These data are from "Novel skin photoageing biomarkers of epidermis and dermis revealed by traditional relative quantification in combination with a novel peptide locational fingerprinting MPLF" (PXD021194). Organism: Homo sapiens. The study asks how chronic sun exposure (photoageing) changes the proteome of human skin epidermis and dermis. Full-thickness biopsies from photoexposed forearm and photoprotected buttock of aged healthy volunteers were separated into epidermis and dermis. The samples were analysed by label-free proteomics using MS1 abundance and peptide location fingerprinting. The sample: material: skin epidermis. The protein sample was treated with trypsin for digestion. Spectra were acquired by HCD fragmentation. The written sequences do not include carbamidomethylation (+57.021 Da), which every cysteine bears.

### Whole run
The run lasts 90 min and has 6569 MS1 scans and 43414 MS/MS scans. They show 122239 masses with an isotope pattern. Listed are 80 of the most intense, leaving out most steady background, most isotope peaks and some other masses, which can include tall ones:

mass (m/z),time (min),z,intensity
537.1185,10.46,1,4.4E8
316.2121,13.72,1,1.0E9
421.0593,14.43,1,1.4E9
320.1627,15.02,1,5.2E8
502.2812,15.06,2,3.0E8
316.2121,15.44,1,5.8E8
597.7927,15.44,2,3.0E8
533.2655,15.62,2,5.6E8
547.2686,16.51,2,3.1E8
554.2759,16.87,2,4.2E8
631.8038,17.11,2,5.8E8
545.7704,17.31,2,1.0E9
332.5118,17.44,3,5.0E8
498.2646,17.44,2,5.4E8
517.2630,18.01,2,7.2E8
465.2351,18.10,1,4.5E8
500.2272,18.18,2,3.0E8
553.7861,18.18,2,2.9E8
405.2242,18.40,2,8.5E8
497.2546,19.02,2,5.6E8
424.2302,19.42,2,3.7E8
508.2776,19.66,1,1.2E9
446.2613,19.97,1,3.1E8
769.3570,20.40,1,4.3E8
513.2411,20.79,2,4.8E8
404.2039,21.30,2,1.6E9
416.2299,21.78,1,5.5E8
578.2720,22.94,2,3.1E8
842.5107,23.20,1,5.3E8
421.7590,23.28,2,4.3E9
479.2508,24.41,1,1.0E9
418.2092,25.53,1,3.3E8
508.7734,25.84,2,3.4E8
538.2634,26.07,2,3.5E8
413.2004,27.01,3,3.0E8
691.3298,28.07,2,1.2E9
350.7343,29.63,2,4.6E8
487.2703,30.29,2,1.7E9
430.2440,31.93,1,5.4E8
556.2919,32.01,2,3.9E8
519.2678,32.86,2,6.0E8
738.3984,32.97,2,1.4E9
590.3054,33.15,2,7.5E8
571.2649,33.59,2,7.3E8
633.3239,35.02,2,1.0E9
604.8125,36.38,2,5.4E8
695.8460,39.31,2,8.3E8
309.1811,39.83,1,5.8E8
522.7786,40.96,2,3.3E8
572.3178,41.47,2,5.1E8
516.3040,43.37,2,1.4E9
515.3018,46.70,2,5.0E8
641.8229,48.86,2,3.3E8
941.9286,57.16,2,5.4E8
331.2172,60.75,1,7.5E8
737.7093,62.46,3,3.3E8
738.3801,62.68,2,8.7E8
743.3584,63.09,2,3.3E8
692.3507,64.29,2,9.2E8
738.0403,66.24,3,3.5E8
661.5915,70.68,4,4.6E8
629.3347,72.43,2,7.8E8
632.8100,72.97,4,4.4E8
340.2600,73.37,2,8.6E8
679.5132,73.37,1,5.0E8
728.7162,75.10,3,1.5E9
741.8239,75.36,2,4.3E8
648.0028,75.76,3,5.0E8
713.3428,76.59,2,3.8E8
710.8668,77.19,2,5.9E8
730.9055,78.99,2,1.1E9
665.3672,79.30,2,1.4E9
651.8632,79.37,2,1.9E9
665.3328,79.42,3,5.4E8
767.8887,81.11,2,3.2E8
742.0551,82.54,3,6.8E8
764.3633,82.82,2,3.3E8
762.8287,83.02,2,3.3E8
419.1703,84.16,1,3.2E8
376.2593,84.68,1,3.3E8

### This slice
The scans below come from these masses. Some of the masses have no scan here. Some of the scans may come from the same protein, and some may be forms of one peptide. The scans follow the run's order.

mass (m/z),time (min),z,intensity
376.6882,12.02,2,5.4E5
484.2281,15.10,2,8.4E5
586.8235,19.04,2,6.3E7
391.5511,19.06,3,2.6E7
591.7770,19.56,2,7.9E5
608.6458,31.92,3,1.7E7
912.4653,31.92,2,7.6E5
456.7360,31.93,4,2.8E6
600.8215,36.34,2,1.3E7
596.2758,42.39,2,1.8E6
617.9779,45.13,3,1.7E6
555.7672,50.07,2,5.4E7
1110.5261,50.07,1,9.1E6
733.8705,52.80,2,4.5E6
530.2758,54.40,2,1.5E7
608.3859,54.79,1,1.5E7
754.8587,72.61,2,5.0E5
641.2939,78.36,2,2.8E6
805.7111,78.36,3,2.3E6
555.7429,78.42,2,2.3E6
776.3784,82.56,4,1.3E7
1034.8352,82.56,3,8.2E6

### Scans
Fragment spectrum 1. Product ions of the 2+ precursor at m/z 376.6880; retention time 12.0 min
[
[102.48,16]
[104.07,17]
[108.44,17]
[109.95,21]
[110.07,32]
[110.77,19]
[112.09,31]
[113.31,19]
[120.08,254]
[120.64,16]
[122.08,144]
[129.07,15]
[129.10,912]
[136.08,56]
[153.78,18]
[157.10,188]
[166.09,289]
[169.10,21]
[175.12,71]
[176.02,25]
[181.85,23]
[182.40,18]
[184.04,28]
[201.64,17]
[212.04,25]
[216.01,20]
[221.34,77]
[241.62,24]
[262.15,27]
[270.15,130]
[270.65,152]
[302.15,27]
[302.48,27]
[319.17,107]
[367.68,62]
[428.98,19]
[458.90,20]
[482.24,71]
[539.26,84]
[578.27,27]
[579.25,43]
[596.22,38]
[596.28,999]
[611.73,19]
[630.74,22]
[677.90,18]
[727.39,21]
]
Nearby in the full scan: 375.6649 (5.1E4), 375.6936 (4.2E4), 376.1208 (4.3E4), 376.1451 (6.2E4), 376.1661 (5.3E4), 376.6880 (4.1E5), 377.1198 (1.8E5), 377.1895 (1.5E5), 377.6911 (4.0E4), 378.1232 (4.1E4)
Peak assignments: 175.12 is y1+ +R, 262.15 is y2+ +S, 319.17 is y3+ +G, 482.24 is y4+ +Y, 241.62 is y4++, 539.26 is y5+ +G, 596.28 is y6+ +G, 157.10 is b2+ +GV, 302.15 is y3-NH3+, 579.25 is y6-NH3+, 129.10 is a2+, 367.68 is p-H2O++, 112.09 is immonium R-NH3, 136.08 is immonium Y
Proposed peptide: GVGGYGSR
Probability: 99%

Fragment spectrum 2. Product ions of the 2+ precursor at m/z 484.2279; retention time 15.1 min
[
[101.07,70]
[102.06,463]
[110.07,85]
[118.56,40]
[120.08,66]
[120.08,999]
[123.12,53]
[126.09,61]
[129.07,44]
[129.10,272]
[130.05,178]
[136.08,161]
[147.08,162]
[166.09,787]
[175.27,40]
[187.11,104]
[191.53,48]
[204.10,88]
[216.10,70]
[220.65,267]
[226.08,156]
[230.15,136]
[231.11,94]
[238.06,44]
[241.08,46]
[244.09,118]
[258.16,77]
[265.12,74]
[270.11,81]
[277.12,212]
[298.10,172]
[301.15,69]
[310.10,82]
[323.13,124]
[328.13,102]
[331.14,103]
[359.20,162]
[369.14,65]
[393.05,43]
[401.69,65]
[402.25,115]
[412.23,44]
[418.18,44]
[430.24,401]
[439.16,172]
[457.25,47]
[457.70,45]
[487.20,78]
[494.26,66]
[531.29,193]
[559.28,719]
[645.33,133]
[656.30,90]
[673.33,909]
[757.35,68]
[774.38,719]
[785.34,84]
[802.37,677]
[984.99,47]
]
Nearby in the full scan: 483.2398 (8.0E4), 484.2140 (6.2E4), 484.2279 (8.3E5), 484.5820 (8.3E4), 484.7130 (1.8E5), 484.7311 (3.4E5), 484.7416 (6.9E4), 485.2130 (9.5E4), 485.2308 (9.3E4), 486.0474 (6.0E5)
Peak assignments: 166.09 is y1+ +F, 258.16 is b2+ +RT, 359.20 is b3+ +T, 430.24 is b4+ +A, 559.28 is b5+ +E, 673.33 is b6+ +N, 802.37 is b7+ +E, 401.69 is b7++, 277.12 is y2-H2O+, 412.23 is b4-H2O+, 656.30 is b6-NH3+, 785.34 is b7-NH3+, 402.25 is a4+, 531.29 is a5+, 645.33 is a6+, 774.38 is a7+, 216.10 is internal EN-CO, 226.08 is internal EN-H2O, 244.09 is internal EN, 102.06 is immonium E, 120.08 is immonium F
Proposed peptide: RTTAENEF
Probability: 99%

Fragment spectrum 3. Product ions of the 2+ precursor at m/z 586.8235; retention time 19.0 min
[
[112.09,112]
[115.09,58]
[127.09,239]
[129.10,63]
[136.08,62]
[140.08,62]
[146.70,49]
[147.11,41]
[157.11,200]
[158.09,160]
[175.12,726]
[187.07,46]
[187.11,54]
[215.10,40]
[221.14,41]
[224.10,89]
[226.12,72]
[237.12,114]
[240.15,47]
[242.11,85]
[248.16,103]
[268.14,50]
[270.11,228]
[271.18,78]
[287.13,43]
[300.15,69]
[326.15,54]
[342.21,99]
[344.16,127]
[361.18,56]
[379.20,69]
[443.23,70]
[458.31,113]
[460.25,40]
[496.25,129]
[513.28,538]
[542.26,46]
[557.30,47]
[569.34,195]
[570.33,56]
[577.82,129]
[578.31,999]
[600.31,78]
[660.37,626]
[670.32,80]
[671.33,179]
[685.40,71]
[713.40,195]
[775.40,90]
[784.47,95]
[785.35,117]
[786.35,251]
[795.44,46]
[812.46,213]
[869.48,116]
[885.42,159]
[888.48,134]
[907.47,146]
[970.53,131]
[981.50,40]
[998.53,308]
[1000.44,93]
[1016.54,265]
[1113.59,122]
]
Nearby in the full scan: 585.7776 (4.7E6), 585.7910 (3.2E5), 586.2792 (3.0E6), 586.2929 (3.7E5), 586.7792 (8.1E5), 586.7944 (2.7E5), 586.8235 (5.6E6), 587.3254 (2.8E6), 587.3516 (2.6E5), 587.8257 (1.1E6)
Peak assignments: 175.12 is y1+ +R, 361.18 is y3+ +GE, 460.25 is y4+ +V, 660.37 is y6+ +SI, 775.40 is y7+ +D, 888.48 is y8+ +L, 1016.54 is y9+ +Q, 513.28 is b4+, 600.31 is b5+ +S, 713.40 is b6+ +I, 812.46 is b7+ +V, 869.48 is b8+ +G, 998.53 is b9+ +E, 157.11 is y1-H2O+, 158.09 is y1-NH3+, 287.13 is y2-NH3+, 344.16 is y3-NH3+, 443.23 is y4-NH3+, 268.14 is b2-NH3+, 496.25 is b4-NH3+, 795.44 is b7-NH3+, 981.50 is b9-NH3+, 685.40 is a6+, 784.47 is a7+, 970.53 is a9+, 577.82 is p-H2O++, 578.31 is p-NH3++, 187.07 is internal GE, 112.09 is immonium R-NH3
Proposed peptide: RQLDSIVGER
Probability: 99%

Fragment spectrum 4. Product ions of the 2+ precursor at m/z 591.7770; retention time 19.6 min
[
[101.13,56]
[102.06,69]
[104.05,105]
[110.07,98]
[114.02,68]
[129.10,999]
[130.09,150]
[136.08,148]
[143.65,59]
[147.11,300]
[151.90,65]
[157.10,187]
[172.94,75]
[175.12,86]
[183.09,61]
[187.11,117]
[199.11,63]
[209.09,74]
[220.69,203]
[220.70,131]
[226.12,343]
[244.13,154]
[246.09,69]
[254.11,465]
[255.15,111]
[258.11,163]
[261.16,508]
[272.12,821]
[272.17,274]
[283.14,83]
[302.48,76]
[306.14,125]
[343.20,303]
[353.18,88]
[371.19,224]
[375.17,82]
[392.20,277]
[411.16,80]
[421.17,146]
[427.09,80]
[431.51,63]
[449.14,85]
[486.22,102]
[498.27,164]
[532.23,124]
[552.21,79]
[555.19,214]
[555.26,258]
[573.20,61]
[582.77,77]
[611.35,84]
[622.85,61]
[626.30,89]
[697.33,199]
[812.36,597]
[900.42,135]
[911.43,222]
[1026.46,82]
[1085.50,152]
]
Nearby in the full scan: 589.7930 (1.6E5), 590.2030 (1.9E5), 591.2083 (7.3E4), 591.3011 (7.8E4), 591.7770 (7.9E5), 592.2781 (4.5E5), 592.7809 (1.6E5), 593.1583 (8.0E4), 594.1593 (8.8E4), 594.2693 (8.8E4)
Peak assignments: 147.11 is y1+ +K, 261.16 is y2+ +N, 392.20 is y3+ +M, 555.26 is y4+ +Y, 626.30 is y5+ +A, 697.33 is y6+ +A, 812.36 is y7+ +D, 911.43 is y8+ +V, 1026.46 is y9+ +D, 157.10 is b1+ +[+27.9949]-K, 272.12 is b2+ +D, 371.19 is b3+ +V, 486.22 is b4+ +D, 130.09 is y1-NH3+, 375.17 is y3-NH3+, 254.11 is b2-H2O+, 353.18 is b3-H2O+, 129.10 is a1+, 244.13 is a2+, 343.20 is a3+, 582.77 is p-H2O++, 246.09 is internal MN, 258.11 is internal DAA, 306.14 is internal AAY, 421.17 is internal DAAY, 104.05 is immonium M, 136.08 is immonium Y
Proposed peptide: [+27.9949]-KDVDAAYMNK
Probability: 90%

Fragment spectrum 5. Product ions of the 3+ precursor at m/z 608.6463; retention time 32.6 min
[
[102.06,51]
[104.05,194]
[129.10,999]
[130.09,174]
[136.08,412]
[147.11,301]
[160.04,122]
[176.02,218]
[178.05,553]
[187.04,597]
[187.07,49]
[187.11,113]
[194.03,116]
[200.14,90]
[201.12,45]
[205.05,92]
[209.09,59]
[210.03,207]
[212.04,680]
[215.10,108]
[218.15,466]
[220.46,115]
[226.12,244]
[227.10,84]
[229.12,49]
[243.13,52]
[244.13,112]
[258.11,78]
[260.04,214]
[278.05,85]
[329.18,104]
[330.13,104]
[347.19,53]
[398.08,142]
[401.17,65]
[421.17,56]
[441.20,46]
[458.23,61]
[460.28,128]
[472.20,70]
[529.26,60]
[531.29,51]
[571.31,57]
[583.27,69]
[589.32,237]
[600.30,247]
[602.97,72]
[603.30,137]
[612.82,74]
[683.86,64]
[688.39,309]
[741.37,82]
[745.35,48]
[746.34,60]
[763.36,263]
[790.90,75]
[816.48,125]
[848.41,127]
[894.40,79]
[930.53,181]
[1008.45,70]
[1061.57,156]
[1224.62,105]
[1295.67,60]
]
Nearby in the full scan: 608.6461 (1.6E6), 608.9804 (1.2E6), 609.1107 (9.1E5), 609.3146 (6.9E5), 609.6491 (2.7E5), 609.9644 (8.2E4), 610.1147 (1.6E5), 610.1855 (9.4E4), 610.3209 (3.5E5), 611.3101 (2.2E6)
Peak assignments: 147.11 is y1+ +K, 218.15 is y2+ +A, 347.19 is y3+ +E, 460.28 is y4+ +L, 589.32 is y5+ +E, 688.39 is y6+ +V, 816.48 is y7+ +K, 930.53 is y8+ +N, 1061.57 is y9+ +M, 531.29 is y9++, 1224.62 is y10+ +Y, 612.82 is y10++, 1295.67 is y11+ +A, 683.86 is y12++ +A, 741.37 is y13++ +D, 790.90 is y14++ +V, 848.41 is y15++ +D, 244.13 is b2+ +KD, 458.23 is b4+ +VD, 529.26 is b5+ +A, 600.30 is b6+ +A, 763.36 is b7+ +Y, 894.40 is b8+ +M, 1008.45 is b9+ +N, 129.10 is y1-H2O+, 130.09 is y1-NH3+, 200.14 is y2-H2O+, 201.12 is y2-NH3+, 329.18 is y3-H2O+, 571.31 is y5-H2O+, 226.12 is b2-H2O+, 227.10 is b2-NH3+, 441.20 is b4-NH3+, 583.27 is b6-NH3+, 745.35 is b7-H2O+, 746.34 is b7-NH3+, 602.97 is p-NH3+++, 187.07 is internal DA, 187.11 is internal DV-CO, 215.10 is internal DV, 229.12 is internal VE, 243.13 is internal EL, 258.11 is internal DAA, 330.13 is internal DVD, 401.17 is internal DVDA, 421.17 is internal DAAY, 102.06 is immonium E, 104.05 is immonium M, 136.08 is immonium Y, 603.30 is p-NH3+++ isotope
Proposed peptide: KDVDAAYMNKVELEAK
Probability: 99%

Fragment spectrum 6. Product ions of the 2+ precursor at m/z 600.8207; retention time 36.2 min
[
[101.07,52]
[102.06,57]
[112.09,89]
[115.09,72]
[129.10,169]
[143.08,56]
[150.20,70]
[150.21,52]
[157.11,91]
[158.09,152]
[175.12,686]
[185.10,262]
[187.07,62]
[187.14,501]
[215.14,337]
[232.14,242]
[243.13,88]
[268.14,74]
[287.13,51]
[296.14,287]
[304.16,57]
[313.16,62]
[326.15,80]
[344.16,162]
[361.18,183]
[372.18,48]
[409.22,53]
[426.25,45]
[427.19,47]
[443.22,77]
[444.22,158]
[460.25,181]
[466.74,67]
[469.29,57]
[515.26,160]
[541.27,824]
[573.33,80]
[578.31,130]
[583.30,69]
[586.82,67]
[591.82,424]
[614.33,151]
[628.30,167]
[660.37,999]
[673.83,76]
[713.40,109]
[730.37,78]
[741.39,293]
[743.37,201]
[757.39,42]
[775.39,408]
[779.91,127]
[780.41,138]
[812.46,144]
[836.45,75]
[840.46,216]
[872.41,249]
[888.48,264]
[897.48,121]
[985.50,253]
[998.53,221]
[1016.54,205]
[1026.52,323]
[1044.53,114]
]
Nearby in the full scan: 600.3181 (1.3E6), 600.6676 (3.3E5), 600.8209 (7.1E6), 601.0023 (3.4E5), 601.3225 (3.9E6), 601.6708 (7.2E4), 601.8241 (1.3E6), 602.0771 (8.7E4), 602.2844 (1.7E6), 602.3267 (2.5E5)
Compared with scan 3, the neutral mass is about 27.99 Da heavier. The peaks in common include that scan's y1+, y3+, y4+, y6+, y7+, y8+ and y9+. Shifted by that mass: that scan's b4+ to 541.27, b5+ to 628.30, b6+ to 741.39, b7+ to 840.46, b8+ to 897.48.
Peak assignments: 175.12 is y1+ +R, 304.16 is y2+ +E, 361.18 is y3+ +G, 460.25 is y4+ +V, 573.33 is y5+ +I, 660.37 is y6+ +S, 775.39 is y7+ +D, 888.48 is y8+ +L, 1016.54 is y9+ +Q, 185.10 is b1+ +[+27.9949]-R, 313.16 is b2+ +Q, 426.25 is b3+ +L, 541.27 is b4+ +D, 628.30 is b5+ +S, 741.39 is b6+ +I, 840.46 is b7+ +V, 897.48 is b8+ +G, 1026.52 is b9+ +E, 158.09 is y1-NH3+, 287.13 is y2-NH3+, 344.16 is y3-NH3+, 443.22 is y4-NH3+, 757.39 is y7-H2O+, 998.53 is y9-H2O+, 296.14 is b2-NH3+, 409.22 is b3-NH3+, 157.11 is a1+, 713.40 is a6+, 812.46 is a7+, 591.82 is p-H2O++, 187.07 is internal GE, 101.07 is immonium Q, 102.06 is immonium E, 112.09 is immonium R-NH3
Proposed peptide: [+27.9949]-RQLDSIVGER
Probability: 90%

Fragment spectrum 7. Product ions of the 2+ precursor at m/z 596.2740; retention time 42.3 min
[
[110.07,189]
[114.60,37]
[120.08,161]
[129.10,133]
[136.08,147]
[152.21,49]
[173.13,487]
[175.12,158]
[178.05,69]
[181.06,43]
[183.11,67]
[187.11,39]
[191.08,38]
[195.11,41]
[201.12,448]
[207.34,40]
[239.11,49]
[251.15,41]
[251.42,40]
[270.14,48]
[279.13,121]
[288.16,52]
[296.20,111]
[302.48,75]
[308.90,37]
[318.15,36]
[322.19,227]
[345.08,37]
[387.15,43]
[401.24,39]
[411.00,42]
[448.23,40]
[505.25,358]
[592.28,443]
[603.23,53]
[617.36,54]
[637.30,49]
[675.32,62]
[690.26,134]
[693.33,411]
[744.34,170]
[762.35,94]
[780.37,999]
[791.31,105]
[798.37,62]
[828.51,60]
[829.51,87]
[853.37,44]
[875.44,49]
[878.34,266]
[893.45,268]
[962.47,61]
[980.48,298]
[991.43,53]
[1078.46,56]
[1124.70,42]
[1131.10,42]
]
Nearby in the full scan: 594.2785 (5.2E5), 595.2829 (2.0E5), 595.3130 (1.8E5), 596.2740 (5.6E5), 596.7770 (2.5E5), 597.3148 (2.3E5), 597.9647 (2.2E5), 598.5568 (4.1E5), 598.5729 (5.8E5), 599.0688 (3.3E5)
Peak assignments: 175.12 is y1+ +R, 322.19 is y2+ +F, 603.23 is y5+ +GGS[+79.9663], 690.26 is y6+ +S, 791.31 is y7+ +T, 878.34 is y8+ +S, 991.43 is y9+ +I, 1078.46 is y10+ +S, 201.12 is b2+ +IS, 401.24 is b4+ +IS, 448.23 is y4-H3PO4+, 505.25 is y5-H3PO4+, 592.28 is y6-H3PO4+, 693.33 is y7-H3PO4+, 387.15 is y7-H2O++, 780.37 is y8-H3PO4+, 893.45 is y9-H3PO4+, 980.48 is y10-H3PO4+, 183.11 is b2-H2O+, 296.20 is b3-H2O+, 173.13 is a2+, 270.14 is internal SIS-H2O, 288.16 is internal SIS, 120.08 is immonium F
Proposed peptide: ISISTSGGS[+79.9663]FR
Probability: 98%

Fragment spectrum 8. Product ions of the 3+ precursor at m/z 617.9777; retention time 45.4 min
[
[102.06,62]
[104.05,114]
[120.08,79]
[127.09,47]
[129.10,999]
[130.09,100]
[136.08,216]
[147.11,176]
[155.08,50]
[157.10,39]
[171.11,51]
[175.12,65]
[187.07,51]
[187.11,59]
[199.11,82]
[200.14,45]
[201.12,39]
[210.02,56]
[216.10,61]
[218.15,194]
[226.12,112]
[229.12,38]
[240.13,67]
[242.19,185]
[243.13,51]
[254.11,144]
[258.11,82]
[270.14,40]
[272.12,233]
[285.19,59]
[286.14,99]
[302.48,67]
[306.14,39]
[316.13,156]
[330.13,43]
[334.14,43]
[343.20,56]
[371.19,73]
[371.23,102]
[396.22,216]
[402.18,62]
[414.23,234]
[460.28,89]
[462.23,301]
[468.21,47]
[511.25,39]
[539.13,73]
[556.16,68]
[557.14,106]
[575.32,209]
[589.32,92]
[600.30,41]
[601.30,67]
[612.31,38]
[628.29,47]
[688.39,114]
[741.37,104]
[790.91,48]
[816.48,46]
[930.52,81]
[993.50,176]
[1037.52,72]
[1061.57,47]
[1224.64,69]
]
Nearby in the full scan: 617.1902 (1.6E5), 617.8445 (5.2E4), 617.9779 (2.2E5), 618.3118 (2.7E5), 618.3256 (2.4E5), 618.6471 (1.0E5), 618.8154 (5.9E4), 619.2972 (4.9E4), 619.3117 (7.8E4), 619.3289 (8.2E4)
Against scan 5, the neutral mass is about 27.99 Da heavier. Recurring here: scan 5's y5+, y6+, y7+, y8+, y9+, y10+, y13++ and y14++. Moved by the same mass: scan 5's b2+ to 272.12, b6+ to 628.29.
Peak assignments: 147.11 is y1+ +K, 218.15 is y2+ +A, 460.28 is y4+ +LE, 589.32 is y5+ +E, 688.39 is y6+ +V, 816.48 is y7+ +K, 930.52 is y8+ +N, 1061.57 is y9+ +M, 1224.64 is y10+ +Y, 741.37 is y13++ +DAA, 790.91 is y14++ +V, 157.10 is b1+ +[+27.9949]-K, 272.12 is b2+ +D, 371.19 is b3+ +V, 628.29 is b6+ +DAA, 130.09 is y1-NH3+, 200.14 is y2-H2O+, 201.12 is y2-NH3+, 254.11 is b2-H2O+, 468.21 is b4-H2O+, 129.10 is a1+, 343.20 is a3+, 600.30 is a6+, 612.31 is p-NH3+++, 187.07 is internal DA, 229.12 is internal VE, 243.13 is internal EL, 258.11 is internal DAA, 286.14 is internal VDA, 306.14 is internal AAY, 330.13 is internal DVD, 102.06 is immonium E, 104.05 is immonium M, 136.08 is immonium Y
Proposed peptide: [+27.9949]-KDVDAAYMNKVELEAK
Probability: 80%
Next best: K[+27.9949]DVDAAYMNKVELEAK [5%]

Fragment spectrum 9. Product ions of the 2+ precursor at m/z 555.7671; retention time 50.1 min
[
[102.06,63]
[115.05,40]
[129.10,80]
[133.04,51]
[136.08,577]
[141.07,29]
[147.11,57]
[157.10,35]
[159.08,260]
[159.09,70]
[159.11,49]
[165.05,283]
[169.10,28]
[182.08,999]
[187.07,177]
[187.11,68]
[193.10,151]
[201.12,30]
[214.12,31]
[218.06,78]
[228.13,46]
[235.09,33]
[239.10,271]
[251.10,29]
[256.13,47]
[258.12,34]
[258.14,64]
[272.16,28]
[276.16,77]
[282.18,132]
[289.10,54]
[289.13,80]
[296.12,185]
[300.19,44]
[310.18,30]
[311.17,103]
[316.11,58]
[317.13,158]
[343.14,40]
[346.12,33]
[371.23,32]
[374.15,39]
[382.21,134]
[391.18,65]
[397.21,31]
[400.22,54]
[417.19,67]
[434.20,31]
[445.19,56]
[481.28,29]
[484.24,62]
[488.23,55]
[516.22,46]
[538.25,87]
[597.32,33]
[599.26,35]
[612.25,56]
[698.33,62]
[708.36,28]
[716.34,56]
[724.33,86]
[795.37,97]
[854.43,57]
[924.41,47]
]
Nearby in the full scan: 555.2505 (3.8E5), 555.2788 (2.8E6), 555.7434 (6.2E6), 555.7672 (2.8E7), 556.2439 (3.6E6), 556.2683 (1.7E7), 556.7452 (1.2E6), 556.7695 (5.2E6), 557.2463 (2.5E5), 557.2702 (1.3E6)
Peak assignments: 182.08 is y1+ +Y, 239.10 is y2+ +G, 296.12 is y3+ +G, 612.25 is y6+ +CGV, 187.11 is b2+ +VS, 300.19 is b3+ +L, 371.23 is b4+ +A, 716.34 is b8+, 169.10 is b2-H2O+, 282.18 is b3-H2O+, 481.28 is b6-H2O+, 698.33 is b8-H2O+, 854.43 is b10-H2O+, 159.11 is a2+, 115.05 is internal GG, 129.10 is internal GV-CO, 157.10 is internal GV, 201.12 is internal SL, 214.12 is internal GVG, 218.06 is internal CG, 272.16 is internal SLA, 289.10 is internal GAC, 317.13 is internal CGV, 346.12 is internal GACG, 374.15 is internal CGVG, 133.04 is immonium C(cam), 136.08 is immonium Y
Proposed peptide: VSLAGACGVGGY
Probability: 99%

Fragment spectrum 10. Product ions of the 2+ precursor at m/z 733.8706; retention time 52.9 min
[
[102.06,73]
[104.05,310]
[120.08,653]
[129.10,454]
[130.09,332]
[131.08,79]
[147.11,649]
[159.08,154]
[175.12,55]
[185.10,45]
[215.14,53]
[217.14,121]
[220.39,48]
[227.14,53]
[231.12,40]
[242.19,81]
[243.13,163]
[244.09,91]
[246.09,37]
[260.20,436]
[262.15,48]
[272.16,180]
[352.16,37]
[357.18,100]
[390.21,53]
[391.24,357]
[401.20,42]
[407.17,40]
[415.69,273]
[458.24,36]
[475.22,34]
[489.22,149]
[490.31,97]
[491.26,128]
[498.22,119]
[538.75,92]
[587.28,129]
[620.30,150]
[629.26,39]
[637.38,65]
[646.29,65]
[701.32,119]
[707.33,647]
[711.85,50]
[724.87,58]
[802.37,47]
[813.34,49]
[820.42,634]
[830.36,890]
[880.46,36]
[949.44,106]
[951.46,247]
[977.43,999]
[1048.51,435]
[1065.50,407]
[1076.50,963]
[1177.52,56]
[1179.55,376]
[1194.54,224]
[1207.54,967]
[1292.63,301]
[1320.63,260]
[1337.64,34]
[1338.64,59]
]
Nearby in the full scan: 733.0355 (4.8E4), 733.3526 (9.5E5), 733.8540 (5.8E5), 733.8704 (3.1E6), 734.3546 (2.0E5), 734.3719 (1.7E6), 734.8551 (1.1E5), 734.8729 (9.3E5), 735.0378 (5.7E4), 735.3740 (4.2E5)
Peak assignments: 147.11 is y1+ +K, 260.20 is y2+ +L, 391.24 is y3+ +M, 490.31 is y4+ +V, 637.38 is y5+ +F, 880.46 is y7+ +NE, 185.10 is b1+ +[+27.9949]-R, 458.24 is b4+ +TTA, 587.28 is b5+ +E, 701.32 is b6+ +N, 830.36 is b7+ +E, 415.69 is b7++, 977.43 is b8+ +F, 489.22 is b8++, 1076.50 is b9+ +V, 538.75 is b9++, 1207.54 is b10+ +M, 1320.63 is b11+ +L, 129.10 is y1-H2O+, 130.09 is y1-NH3+, 242.19 is y2-H2O+, 813.34 is b7-NH3+, 407.17 is b7-NH3++, 802.37 is a7+, 949.44 is a8+, 1048.51 is a9+, 1179.55 is a10+, 1292.63 is a11+, 724.87 is p-H2O++, 231.12 is internal VM, 244.09 is internal EN, 102.06 is immonium E, 104.05 is immonium M, 120.08 is immonium F
Proposed peptide: [+27.9949]-RTTAENEFVMLK
Probability: 35%
Next best: RT[+27.9949]TAENEFVMLK [15%]; RTT[+27.9949]AENEFVMLK [15%]

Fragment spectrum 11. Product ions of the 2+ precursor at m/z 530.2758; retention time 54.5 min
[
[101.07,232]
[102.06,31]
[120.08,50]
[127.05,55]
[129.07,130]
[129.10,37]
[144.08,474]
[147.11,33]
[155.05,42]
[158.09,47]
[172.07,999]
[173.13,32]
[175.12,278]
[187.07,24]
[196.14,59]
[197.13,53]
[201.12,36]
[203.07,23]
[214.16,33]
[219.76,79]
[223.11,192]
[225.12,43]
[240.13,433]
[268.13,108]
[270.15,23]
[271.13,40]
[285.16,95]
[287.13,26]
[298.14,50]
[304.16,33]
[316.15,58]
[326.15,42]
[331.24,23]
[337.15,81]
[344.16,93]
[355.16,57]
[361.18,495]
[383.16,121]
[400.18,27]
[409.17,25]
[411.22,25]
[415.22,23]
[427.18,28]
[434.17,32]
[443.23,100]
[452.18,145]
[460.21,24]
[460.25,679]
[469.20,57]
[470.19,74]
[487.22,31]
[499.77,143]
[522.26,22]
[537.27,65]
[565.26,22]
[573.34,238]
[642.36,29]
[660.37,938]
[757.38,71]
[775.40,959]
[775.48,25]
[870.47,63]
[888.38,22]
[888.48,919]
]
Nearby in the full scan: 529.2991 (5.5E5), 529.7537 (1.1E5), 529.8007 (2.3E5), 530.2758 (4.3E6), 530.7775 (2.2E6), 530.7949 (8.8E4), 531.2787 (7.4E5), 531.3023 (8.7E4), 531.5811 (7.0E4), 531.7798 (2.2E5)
Relative to scan 3, this peptide measures about 113.10 Da lighter. Recurring here: scan 3's y1+, y3+, y4+, y6+, y7+ and y8+. Shifted by that mass: scan 3's b4+ to 400.18 (b3+ here), b5+ to 487.22 (b4+ here).
Peak assignments: 175.12 is y1+ +R, 304.16 is y2+ +E, 361.18 is y3+ +G, 460.25 is y4+ +V, 573.34 is y5+ +I, 660.37 is y6+ +S, 775.40 is y7+ +D, 888.48 is y8+ +L, 172.07 is b1+ +[+43.0058]-Q, 285.16 is b2+ +L, 400.18 is b3+ +D, 487.22 is b4+ +S, 158.09 is y1-NH3+, 287.13 is y2-NH3+, 344.16 is y3-NH3+, 443.23 is y4-NH3+, 642.36 is y6-H2O+, 757.38 is y7-H2O+, 870.47 is y8-H2O+, 268.13 is b2-NH3+, 383.16 is b3-NH3+, 469.20 is b4-H2O+, 470.19 is b4-NH3+, 144.08 is a1+, 173.13 is internal SI-CO, 187.07 is internal GE, 201.12 is internal SI, 203.07 is internal DS, 298.14 is internal LDS-H2O, 316.15 is internal LDS, 415.22 is internal DSIV, 101.07 is immonium Q, 102.06 is immonium E
Proposed peptide: [+43.0058]-QLDSIVGER
Probability: 70%

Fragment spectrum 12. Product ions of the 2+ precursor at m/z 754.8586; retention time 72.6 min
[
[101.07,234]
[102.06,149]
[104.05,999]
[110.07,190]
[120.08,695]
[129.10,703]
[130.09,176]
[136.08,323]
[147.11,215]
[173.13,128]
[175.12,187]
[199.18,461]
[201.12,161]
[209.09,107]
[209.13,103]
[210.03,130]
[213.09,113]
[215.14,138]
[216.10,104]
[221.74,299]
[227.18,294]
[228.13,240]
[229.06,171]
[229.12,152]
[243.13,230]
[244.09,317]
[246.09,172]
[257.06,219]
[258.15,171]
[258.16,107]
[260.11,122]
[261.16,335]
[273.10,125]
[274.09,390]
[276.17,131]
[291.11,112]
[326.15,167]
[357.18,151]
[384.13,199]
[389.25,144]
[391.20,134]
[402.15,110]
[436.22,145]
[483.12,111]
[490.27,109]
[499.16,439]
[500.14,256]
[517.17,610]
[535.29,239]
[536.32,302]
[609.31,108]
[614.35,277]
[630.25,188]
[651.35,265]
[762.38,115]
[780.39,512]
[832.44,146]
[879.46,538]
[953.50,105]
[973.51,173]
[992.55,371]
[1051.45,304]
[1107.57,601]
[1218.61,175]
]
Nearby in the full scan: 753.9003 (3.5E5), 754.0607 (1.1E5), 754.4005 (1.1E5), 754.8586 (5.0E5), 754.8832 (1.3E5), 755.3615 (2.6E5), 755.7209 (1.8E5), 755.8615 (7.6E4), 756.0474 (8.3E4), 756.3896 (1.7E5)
Peak assignments: 147.11 is y1+ +K, 261.16 is y2+ +N, 389.25 is y3+ +K, 536.32 is y4+ +F, 651.35 is y5+ +D, 780.39 is y6+ +E, 879.46 is y7+ +V, 992.55 is y8+ +L, 1107.57 is y9+ +D, 274.09 is b2+ +[+27.9949]-NM, 402.15 is b3+ +Q, 517.17 is b4+ +D, 630.25 is b5+ +L, 129.10 is y1-H2O+, 130.09 is y1-NH3+, 762.38 is y6-H2O+, 1218.61 is y10-NH3+, 609.31 is y10-H2O++, 257.06 is b2-NH3+, 384.13 is b3-H2O+, 499.16 is b4-H2O+, 500.14 is b4-NH3+, 246.09 is a2+, 201.12 is internal DL-CO, 216.10 is internal QD-CO, 229.12 is internal DL, 244.09 is internal QD, 260.11 is internal MQ, 276.17 is internal FK, 357.18 is internal QDL, 391.20 is internal DFK, 101.07 is immonium Q, 102.06 is immonium E, 104.05 is immonium M, 120.08 is immonium F
Proposed peptide: [+27.9949]-NMQDLVEDFKNK
Probability: 40%

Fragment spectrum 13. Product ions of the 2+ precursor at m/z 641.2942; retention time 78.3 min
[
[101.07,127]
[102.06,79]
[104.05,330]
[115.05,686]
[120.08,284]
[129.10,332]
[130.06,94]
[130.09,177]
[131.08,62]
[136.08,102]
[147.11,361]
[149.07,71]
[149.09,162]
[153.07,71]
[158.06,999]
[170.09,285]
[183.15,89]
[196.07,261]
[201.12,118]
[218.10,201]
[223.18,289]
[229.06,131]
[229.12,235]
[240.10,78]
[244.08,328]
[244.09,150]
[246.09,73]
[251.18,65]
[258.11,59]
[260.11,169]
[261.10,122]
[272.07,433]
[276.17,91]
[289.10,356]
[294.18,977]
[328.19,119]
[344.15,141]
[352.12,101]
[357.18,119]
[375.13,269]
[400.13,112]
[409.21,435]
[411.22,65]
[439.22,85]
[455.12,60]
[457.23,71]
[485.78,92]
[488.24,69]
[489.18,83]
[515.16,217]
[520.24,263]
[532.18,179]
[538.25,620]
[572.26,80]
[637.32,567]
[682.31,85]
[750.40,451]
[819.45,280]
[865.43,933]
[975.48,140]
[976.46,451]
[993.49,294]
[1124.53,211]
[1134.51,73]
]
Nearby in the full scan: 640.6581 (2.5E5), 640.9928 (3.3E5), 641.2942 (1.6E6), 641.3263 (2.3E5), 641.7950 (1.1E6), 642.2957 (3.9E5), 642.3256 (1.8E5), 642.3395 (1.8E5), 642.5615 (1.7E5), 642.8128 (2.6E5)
Peak assignments: 147.11 is y1+ +K, 294.18 is y2+ +F, 409.21 is y3+ +D, 538.25 is y4+ +E, 637.32 is y5+ +V, 750.40 is y6+ +L, 865.43 is y7+ +D, 993.49 is y8+ +Q, 1124.53 is y9+ +M, 158.06 is b1+ +[+43.0058]-N, 289.10 is b2+ +M, 532.18 is b4+ +QD, 129.10 is y1-H2O+, 130.09 is y1-NH3+, 276.17 is y2-H2O+, 520.24 is y4-H2O+, 975.48 is y8-H2O+, 976.46 is y8-NH3+, 488.24 is y8-H2O++, 272.07 is b2-NH3+, 400.13 is b3-NH3+, 515.16 is b4-NH3+, 130.06 is a1+, 261.10 is a2+, 201.12 is internal DL-CO, 229.12 is internal DL, 244.09 is internal QD, 260.11 is internal MQ, 328.19 is internal DLV, 344.15 is internal VED, 357.18 is internal QDL, 375.13 is internal MQD, 457.23 is internal DLVE, 101.07 is immonium Q, 102.06 is immonium E, 104.05 is immonium M, 120.08 is immonium F
Proposed peptide: [+43.0058]-NMQDLVEDFK
Probability: 65%

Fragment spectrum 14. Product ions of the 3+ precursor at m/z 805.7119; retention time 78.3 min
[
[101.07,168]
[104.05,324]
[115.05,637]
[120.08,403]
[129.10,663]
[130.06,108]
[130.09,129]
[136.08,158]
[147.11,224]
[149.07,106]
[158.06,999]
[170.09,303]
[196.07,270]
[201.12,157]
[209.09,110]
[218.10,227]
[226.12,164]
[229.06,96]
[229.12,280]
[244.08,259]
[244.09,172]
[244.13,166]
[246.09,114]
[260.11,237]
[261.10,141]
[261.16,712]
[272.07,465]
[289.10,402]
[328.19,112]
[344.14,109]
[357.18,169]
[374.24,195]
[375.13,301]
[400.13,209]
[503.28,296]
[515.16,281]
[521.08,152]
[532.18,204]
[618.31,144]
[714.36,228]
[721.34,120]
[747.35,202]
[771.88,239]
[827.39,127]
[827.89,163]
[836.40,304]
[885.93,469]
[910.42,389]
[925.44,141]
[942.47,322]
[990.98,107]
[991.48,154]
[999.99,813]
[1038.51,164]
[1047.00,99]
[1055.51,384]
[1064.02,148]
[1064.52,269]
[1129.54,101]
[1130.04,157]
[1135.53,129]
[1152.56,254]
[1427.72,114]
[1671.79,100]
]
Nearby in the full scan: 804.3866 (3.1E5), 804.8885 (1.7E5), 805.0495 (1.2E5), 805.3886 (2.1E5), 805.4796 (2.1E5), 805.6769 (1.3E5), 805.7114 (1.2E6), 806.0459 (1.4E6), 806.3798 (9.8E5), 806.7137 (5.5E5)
Peak assignments: 147.11 is y1+ +K, 261.16 is y2+ +N, 374.24 is y3+ +I, 503.28 is y4+ +E, 618.31 is y5+ +D, 747.35 is y6+ +E, 910.42 is y7+ +Y, 1038.51 is y8+ +K, 1152.56 is y9+ +N, 1427.72 is y11+ +FK, 714.36 is y11++, 771.88 is y12++ +D, 1671.79 is y13+ +E, 836.40 is y13++, 885.93 is y14++ +V, 942.47 is y15++ +L, 999.99 is y16++ +D, 1064.02 is y17++ +Q, 1129.54 is y18++ +M, 158.06 is b1+ +[+43.0058]-N, 289.10 is b2+ +M, 532.18 is b4+ +QD, 129.10 is y1-H2O+, 130.09 is y1-NH3+, 244.13 is y2-NH3+, 1135.53 is y9-NH3+, 827.39 is y13-H2O++, 827.89 is y13-NH3++, 990.98 is y16-H2O++, 991.48 is y16-NH3++, 1055.51 is y17-NH3++, 272.07 is b2-NH3+, 400.13 is b3-NH3+, 515.16 is b4-NH3+, 130.06 is a1+, 261.10 is a2+, 201.12 is internal DL-CO, 229.12 is internal DL, 244.09 is internal QD, 260.11 is internal MQ, 328.19 is internal DLV, 344.14 is internal VED, 357.18 is internal QDL, 375.13 is internal MQD, 101.07 is immonium Q, 104.05 is immonium M, 120.08 is immonium F, 136.08 is immonium Y, 1064.52 is y17++ isotope, 1130.04 is y18++ isotope
Proposed peptide: [+43.0058]-NMQDLVEDFKNKYEDEINK
Probability: 65%

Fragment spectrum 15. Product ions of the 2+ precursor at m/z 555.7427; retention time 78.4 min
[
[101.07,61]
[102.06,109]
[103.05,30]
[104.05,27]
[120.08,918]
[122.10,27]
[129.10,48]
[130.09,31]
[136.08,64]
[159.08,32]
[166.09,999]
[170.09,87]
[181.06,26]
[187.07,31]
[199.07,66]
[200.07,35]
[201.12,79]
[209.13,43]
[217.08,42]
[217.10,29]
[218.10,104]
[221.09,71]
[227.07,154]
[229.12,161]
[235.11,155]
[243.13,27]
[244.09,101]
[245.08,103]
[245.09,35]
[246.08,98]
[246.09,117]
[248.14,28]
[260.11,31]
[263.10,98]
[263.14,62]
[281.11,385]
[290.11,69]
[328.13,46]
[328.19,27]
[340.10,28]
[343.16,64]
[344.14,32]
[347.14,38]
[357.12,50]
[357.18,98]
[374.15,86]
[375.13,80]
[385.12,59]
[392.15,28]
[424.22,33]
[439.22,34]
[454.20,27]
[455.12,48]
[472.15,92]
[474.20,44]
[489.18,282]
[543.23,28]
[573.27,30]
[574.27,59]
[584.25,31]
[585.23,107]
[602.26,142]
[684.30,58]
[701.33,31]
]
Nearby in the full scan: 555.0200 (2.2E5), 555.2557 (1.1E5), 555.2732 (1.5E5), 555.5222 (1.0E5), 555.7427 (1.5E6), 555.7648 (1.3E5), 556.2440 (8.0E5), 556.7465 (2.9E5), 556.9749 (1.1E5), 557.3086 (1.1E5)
Peak assignments: 166.09 is y1+ +F, 281.11 is y2+ +D, 246.09 is b2+ +NM, 374.15 is b3+ +Q, 489.18 is b4+ +D, 602.26 is b5+ +L, 701.33 is b6+ +V, 263.10 is y2-H2O+, 392.15 is y3-H2O+, 357.12 is b3-NH3+, 472.15 is b4-NH3+, 584.25 is b5-H2O+, 585.23 is b5-NH3+, 684.30 is b6-NH3+, 218.10 is a2+, 574.27 is a5+, 201.12 is internal DL-CO, 217.08 is internal ED-CO, 227.07 is internal ED-H2O, 229.12 is internal DL, 244.09 is internal QD, 245.08 is internal ED, 260.11 is internal MQ, 328.19 is internal DLV, 344.14 is internal VED, 357.18 is internal QDL, 375.13 is internal MQD, 101.07 is immonium Q, 102.06 is immonium E, 104.05 is immonium M, 120.08 is immonium F
Proposed peptide: NMQDLVEDF
Probability: 99%

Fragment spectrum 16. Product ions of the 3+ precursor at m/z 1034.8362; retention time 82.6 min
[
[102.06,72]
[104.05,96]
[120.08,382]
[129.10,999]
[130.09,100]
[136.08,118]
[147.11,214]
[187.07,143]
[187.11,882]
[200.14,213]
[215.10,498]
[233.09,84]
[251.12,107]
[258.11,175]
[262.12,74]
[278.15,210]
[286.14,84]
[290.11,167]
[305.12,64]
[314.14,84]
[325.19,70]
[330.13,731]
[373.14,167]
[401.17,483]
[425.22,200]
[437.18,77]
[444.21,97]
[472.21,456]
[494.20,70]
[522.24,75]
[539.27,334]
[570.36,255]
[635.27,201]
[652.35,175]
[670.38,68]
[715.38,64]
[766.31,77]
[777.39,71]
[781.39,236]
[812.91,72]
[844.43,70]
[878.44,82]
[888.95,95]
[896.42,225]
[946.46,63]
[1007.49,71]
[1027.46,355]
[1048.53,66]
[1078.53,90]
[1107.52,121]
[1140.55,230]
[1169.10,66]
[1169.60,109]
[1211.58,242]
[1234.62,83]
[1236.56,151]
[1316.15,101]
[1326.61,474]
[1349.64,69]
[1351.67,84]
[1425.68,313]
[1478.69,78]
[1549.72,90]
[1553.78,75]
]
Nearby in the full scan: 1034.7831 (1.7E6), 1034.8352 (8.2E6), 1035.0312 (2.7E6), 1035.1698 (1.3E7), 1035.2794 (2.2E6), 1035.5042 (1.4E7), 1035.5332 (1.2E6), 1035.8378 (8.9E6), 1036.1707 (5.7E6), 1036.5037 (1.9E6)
Peak assignments: 147.11 is y1+ +K, 278.15 is y2+ +M, 425.22 is y3+ +F, 539.27 is y4+ +N, 652.35 is y5+ +I, 781.39 is y6+ +E, 896.42 is y7+ +D, 1027.46 is y8+ +M, 1140.55 is y9+ +L, 1211.58 is y10+ +A, 1326.61 is y11+ +D, 1425.68 is y12+ +V, 1553.78 is y13+ +K, 777.39 is y13++, 812.91 is y14++ +A, 1169.10 is y20++, 1234.62 is y21++ +M, 1316.15 is y22++ +Y, 1351.67 is y23++ +A, 215.10 is b2+ +DV, 330.13 is b3+ +D, 401.17 is b4+ +A, 472.21 is b5+ +A, 635.27 is b6+ +Y, 766.31 is b7+ +M, 1107.52 is b10+ +NKV, 1236.56 is b11+ +E, 1349.64 is b12+ +L, 1478.69 is b13+ +E, 1549.72 is b14+ +A, 888.95 is b16++ +KV, 946.46 is b17++ +D, 129.10 is y1-H2O+, 130.09 is y1-NH3+, 522.24 is y4-NH3+, 187.11 is a2+, 444.21 is a5+, 187.07 is internal DA, 200.14 is internal AK, 258.11 is internal DAA, 262.12 is internal NF, 286.14 is internal VDA, 437.18 is internal AAYM, 102.06 is immonium E, 104.05 is immonium M, 120.08 is immonium F, 136.08 is immonium Y, 1169.60 is y20++ isotope
Proposed peptide: DVDAAYMNKVELEAKVDALMDEINFMK
Probability: 99%

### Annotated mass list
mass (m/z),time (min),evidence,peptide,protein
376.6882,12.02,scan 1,GVGGYGSR,KRT5 (or a close relative)
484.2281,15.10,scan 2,RTTAENEF,KRT5 (or a close relative)
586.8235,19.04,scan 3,RQLDSIVGER,KRT5 (or a close relative)
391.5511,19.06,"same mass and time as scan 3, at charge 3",RQLDSIVGER,KRT5 (or a close relative)
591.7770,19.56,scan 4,[+27.9949]-KDVDAAYMNK,KRT5 (or a close relative)
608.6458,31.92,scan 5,KDVDAAYMNKVELEAK,KRT5 (or a close relative)
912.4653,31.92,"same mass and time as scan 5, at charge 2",KDVDAAYMNKVELEAK,KRT5 (or a close relative)
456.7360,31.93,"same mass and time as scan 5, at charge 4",KDVDAAYMNKVELEAK,KRT5 (or a close relative)
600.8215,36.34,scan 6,[+27.9949]-RQLDSIVGER,KRT5 (or a close relative)
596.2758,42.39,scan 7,ISISTSGGS[+79.9663]FR,KRT5 (or a close relative)
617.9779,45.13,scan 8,[+27.9949]-KDVDAAYMNKVELEAK (site uncertain),KRT5 (or a close relative)
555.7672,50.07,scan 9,VSLAGACGVGGY,KRT5 (or a close relative)
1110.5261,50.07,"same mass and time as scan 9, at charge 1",VSLAGACGVGGY,KRT5 (or a close relative)
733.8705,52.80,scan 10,[+27.9949]-RTTAENEFVMLK (only a guess),"KRT5 (or a close relative), if the peptide is right"
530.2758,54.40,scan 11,[+43.0058]-QLDSIVGER (uncertain),"KRT5 (or a close relative), if the peptide is right"
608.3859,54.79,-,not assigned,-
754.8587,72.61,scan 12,[+27.9949]-NMQDLVEDFKNK (only a guess),"KRT5 (or a close relative), if the peptide is right"
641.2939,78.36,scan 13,[+43.0058]-NMQDLVEDFK (uncertain),"KRT5 (or a close relative), if the peptide is right"
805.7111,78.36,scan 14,[+43.0058]-NMQDLVEDFKNKYEDEINK (uncertain),"KRT5 (or a close relative), if the peptide is right"
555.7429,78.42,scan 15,NMQDLVEDF,KRT5 (or a close relative)
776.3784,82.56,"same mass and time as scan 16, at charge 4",DVDAAYMNKVELEAKVDALMDEINFMK,KRT5 (or a close relative)
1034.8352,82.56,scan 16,DVDAAYMNKVELEAKVDALMDEINFMK,KRT5 (or a close relative)

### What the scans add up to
- Scans 1, 2, 3, 4, 5, 6, 7, 8, 9, 15 and 16: 9 peptides of Keratin, type II cytoskeletal 5 (KRT5, P13647). These scans cover residues 49-63, 74-84, 228-237, 246-254, 265-272 and 277-304 of its 590 residues. 4 of the peptides could also come from a close relative. Scans 10, 11, 12, 13 and 14 may belong here too.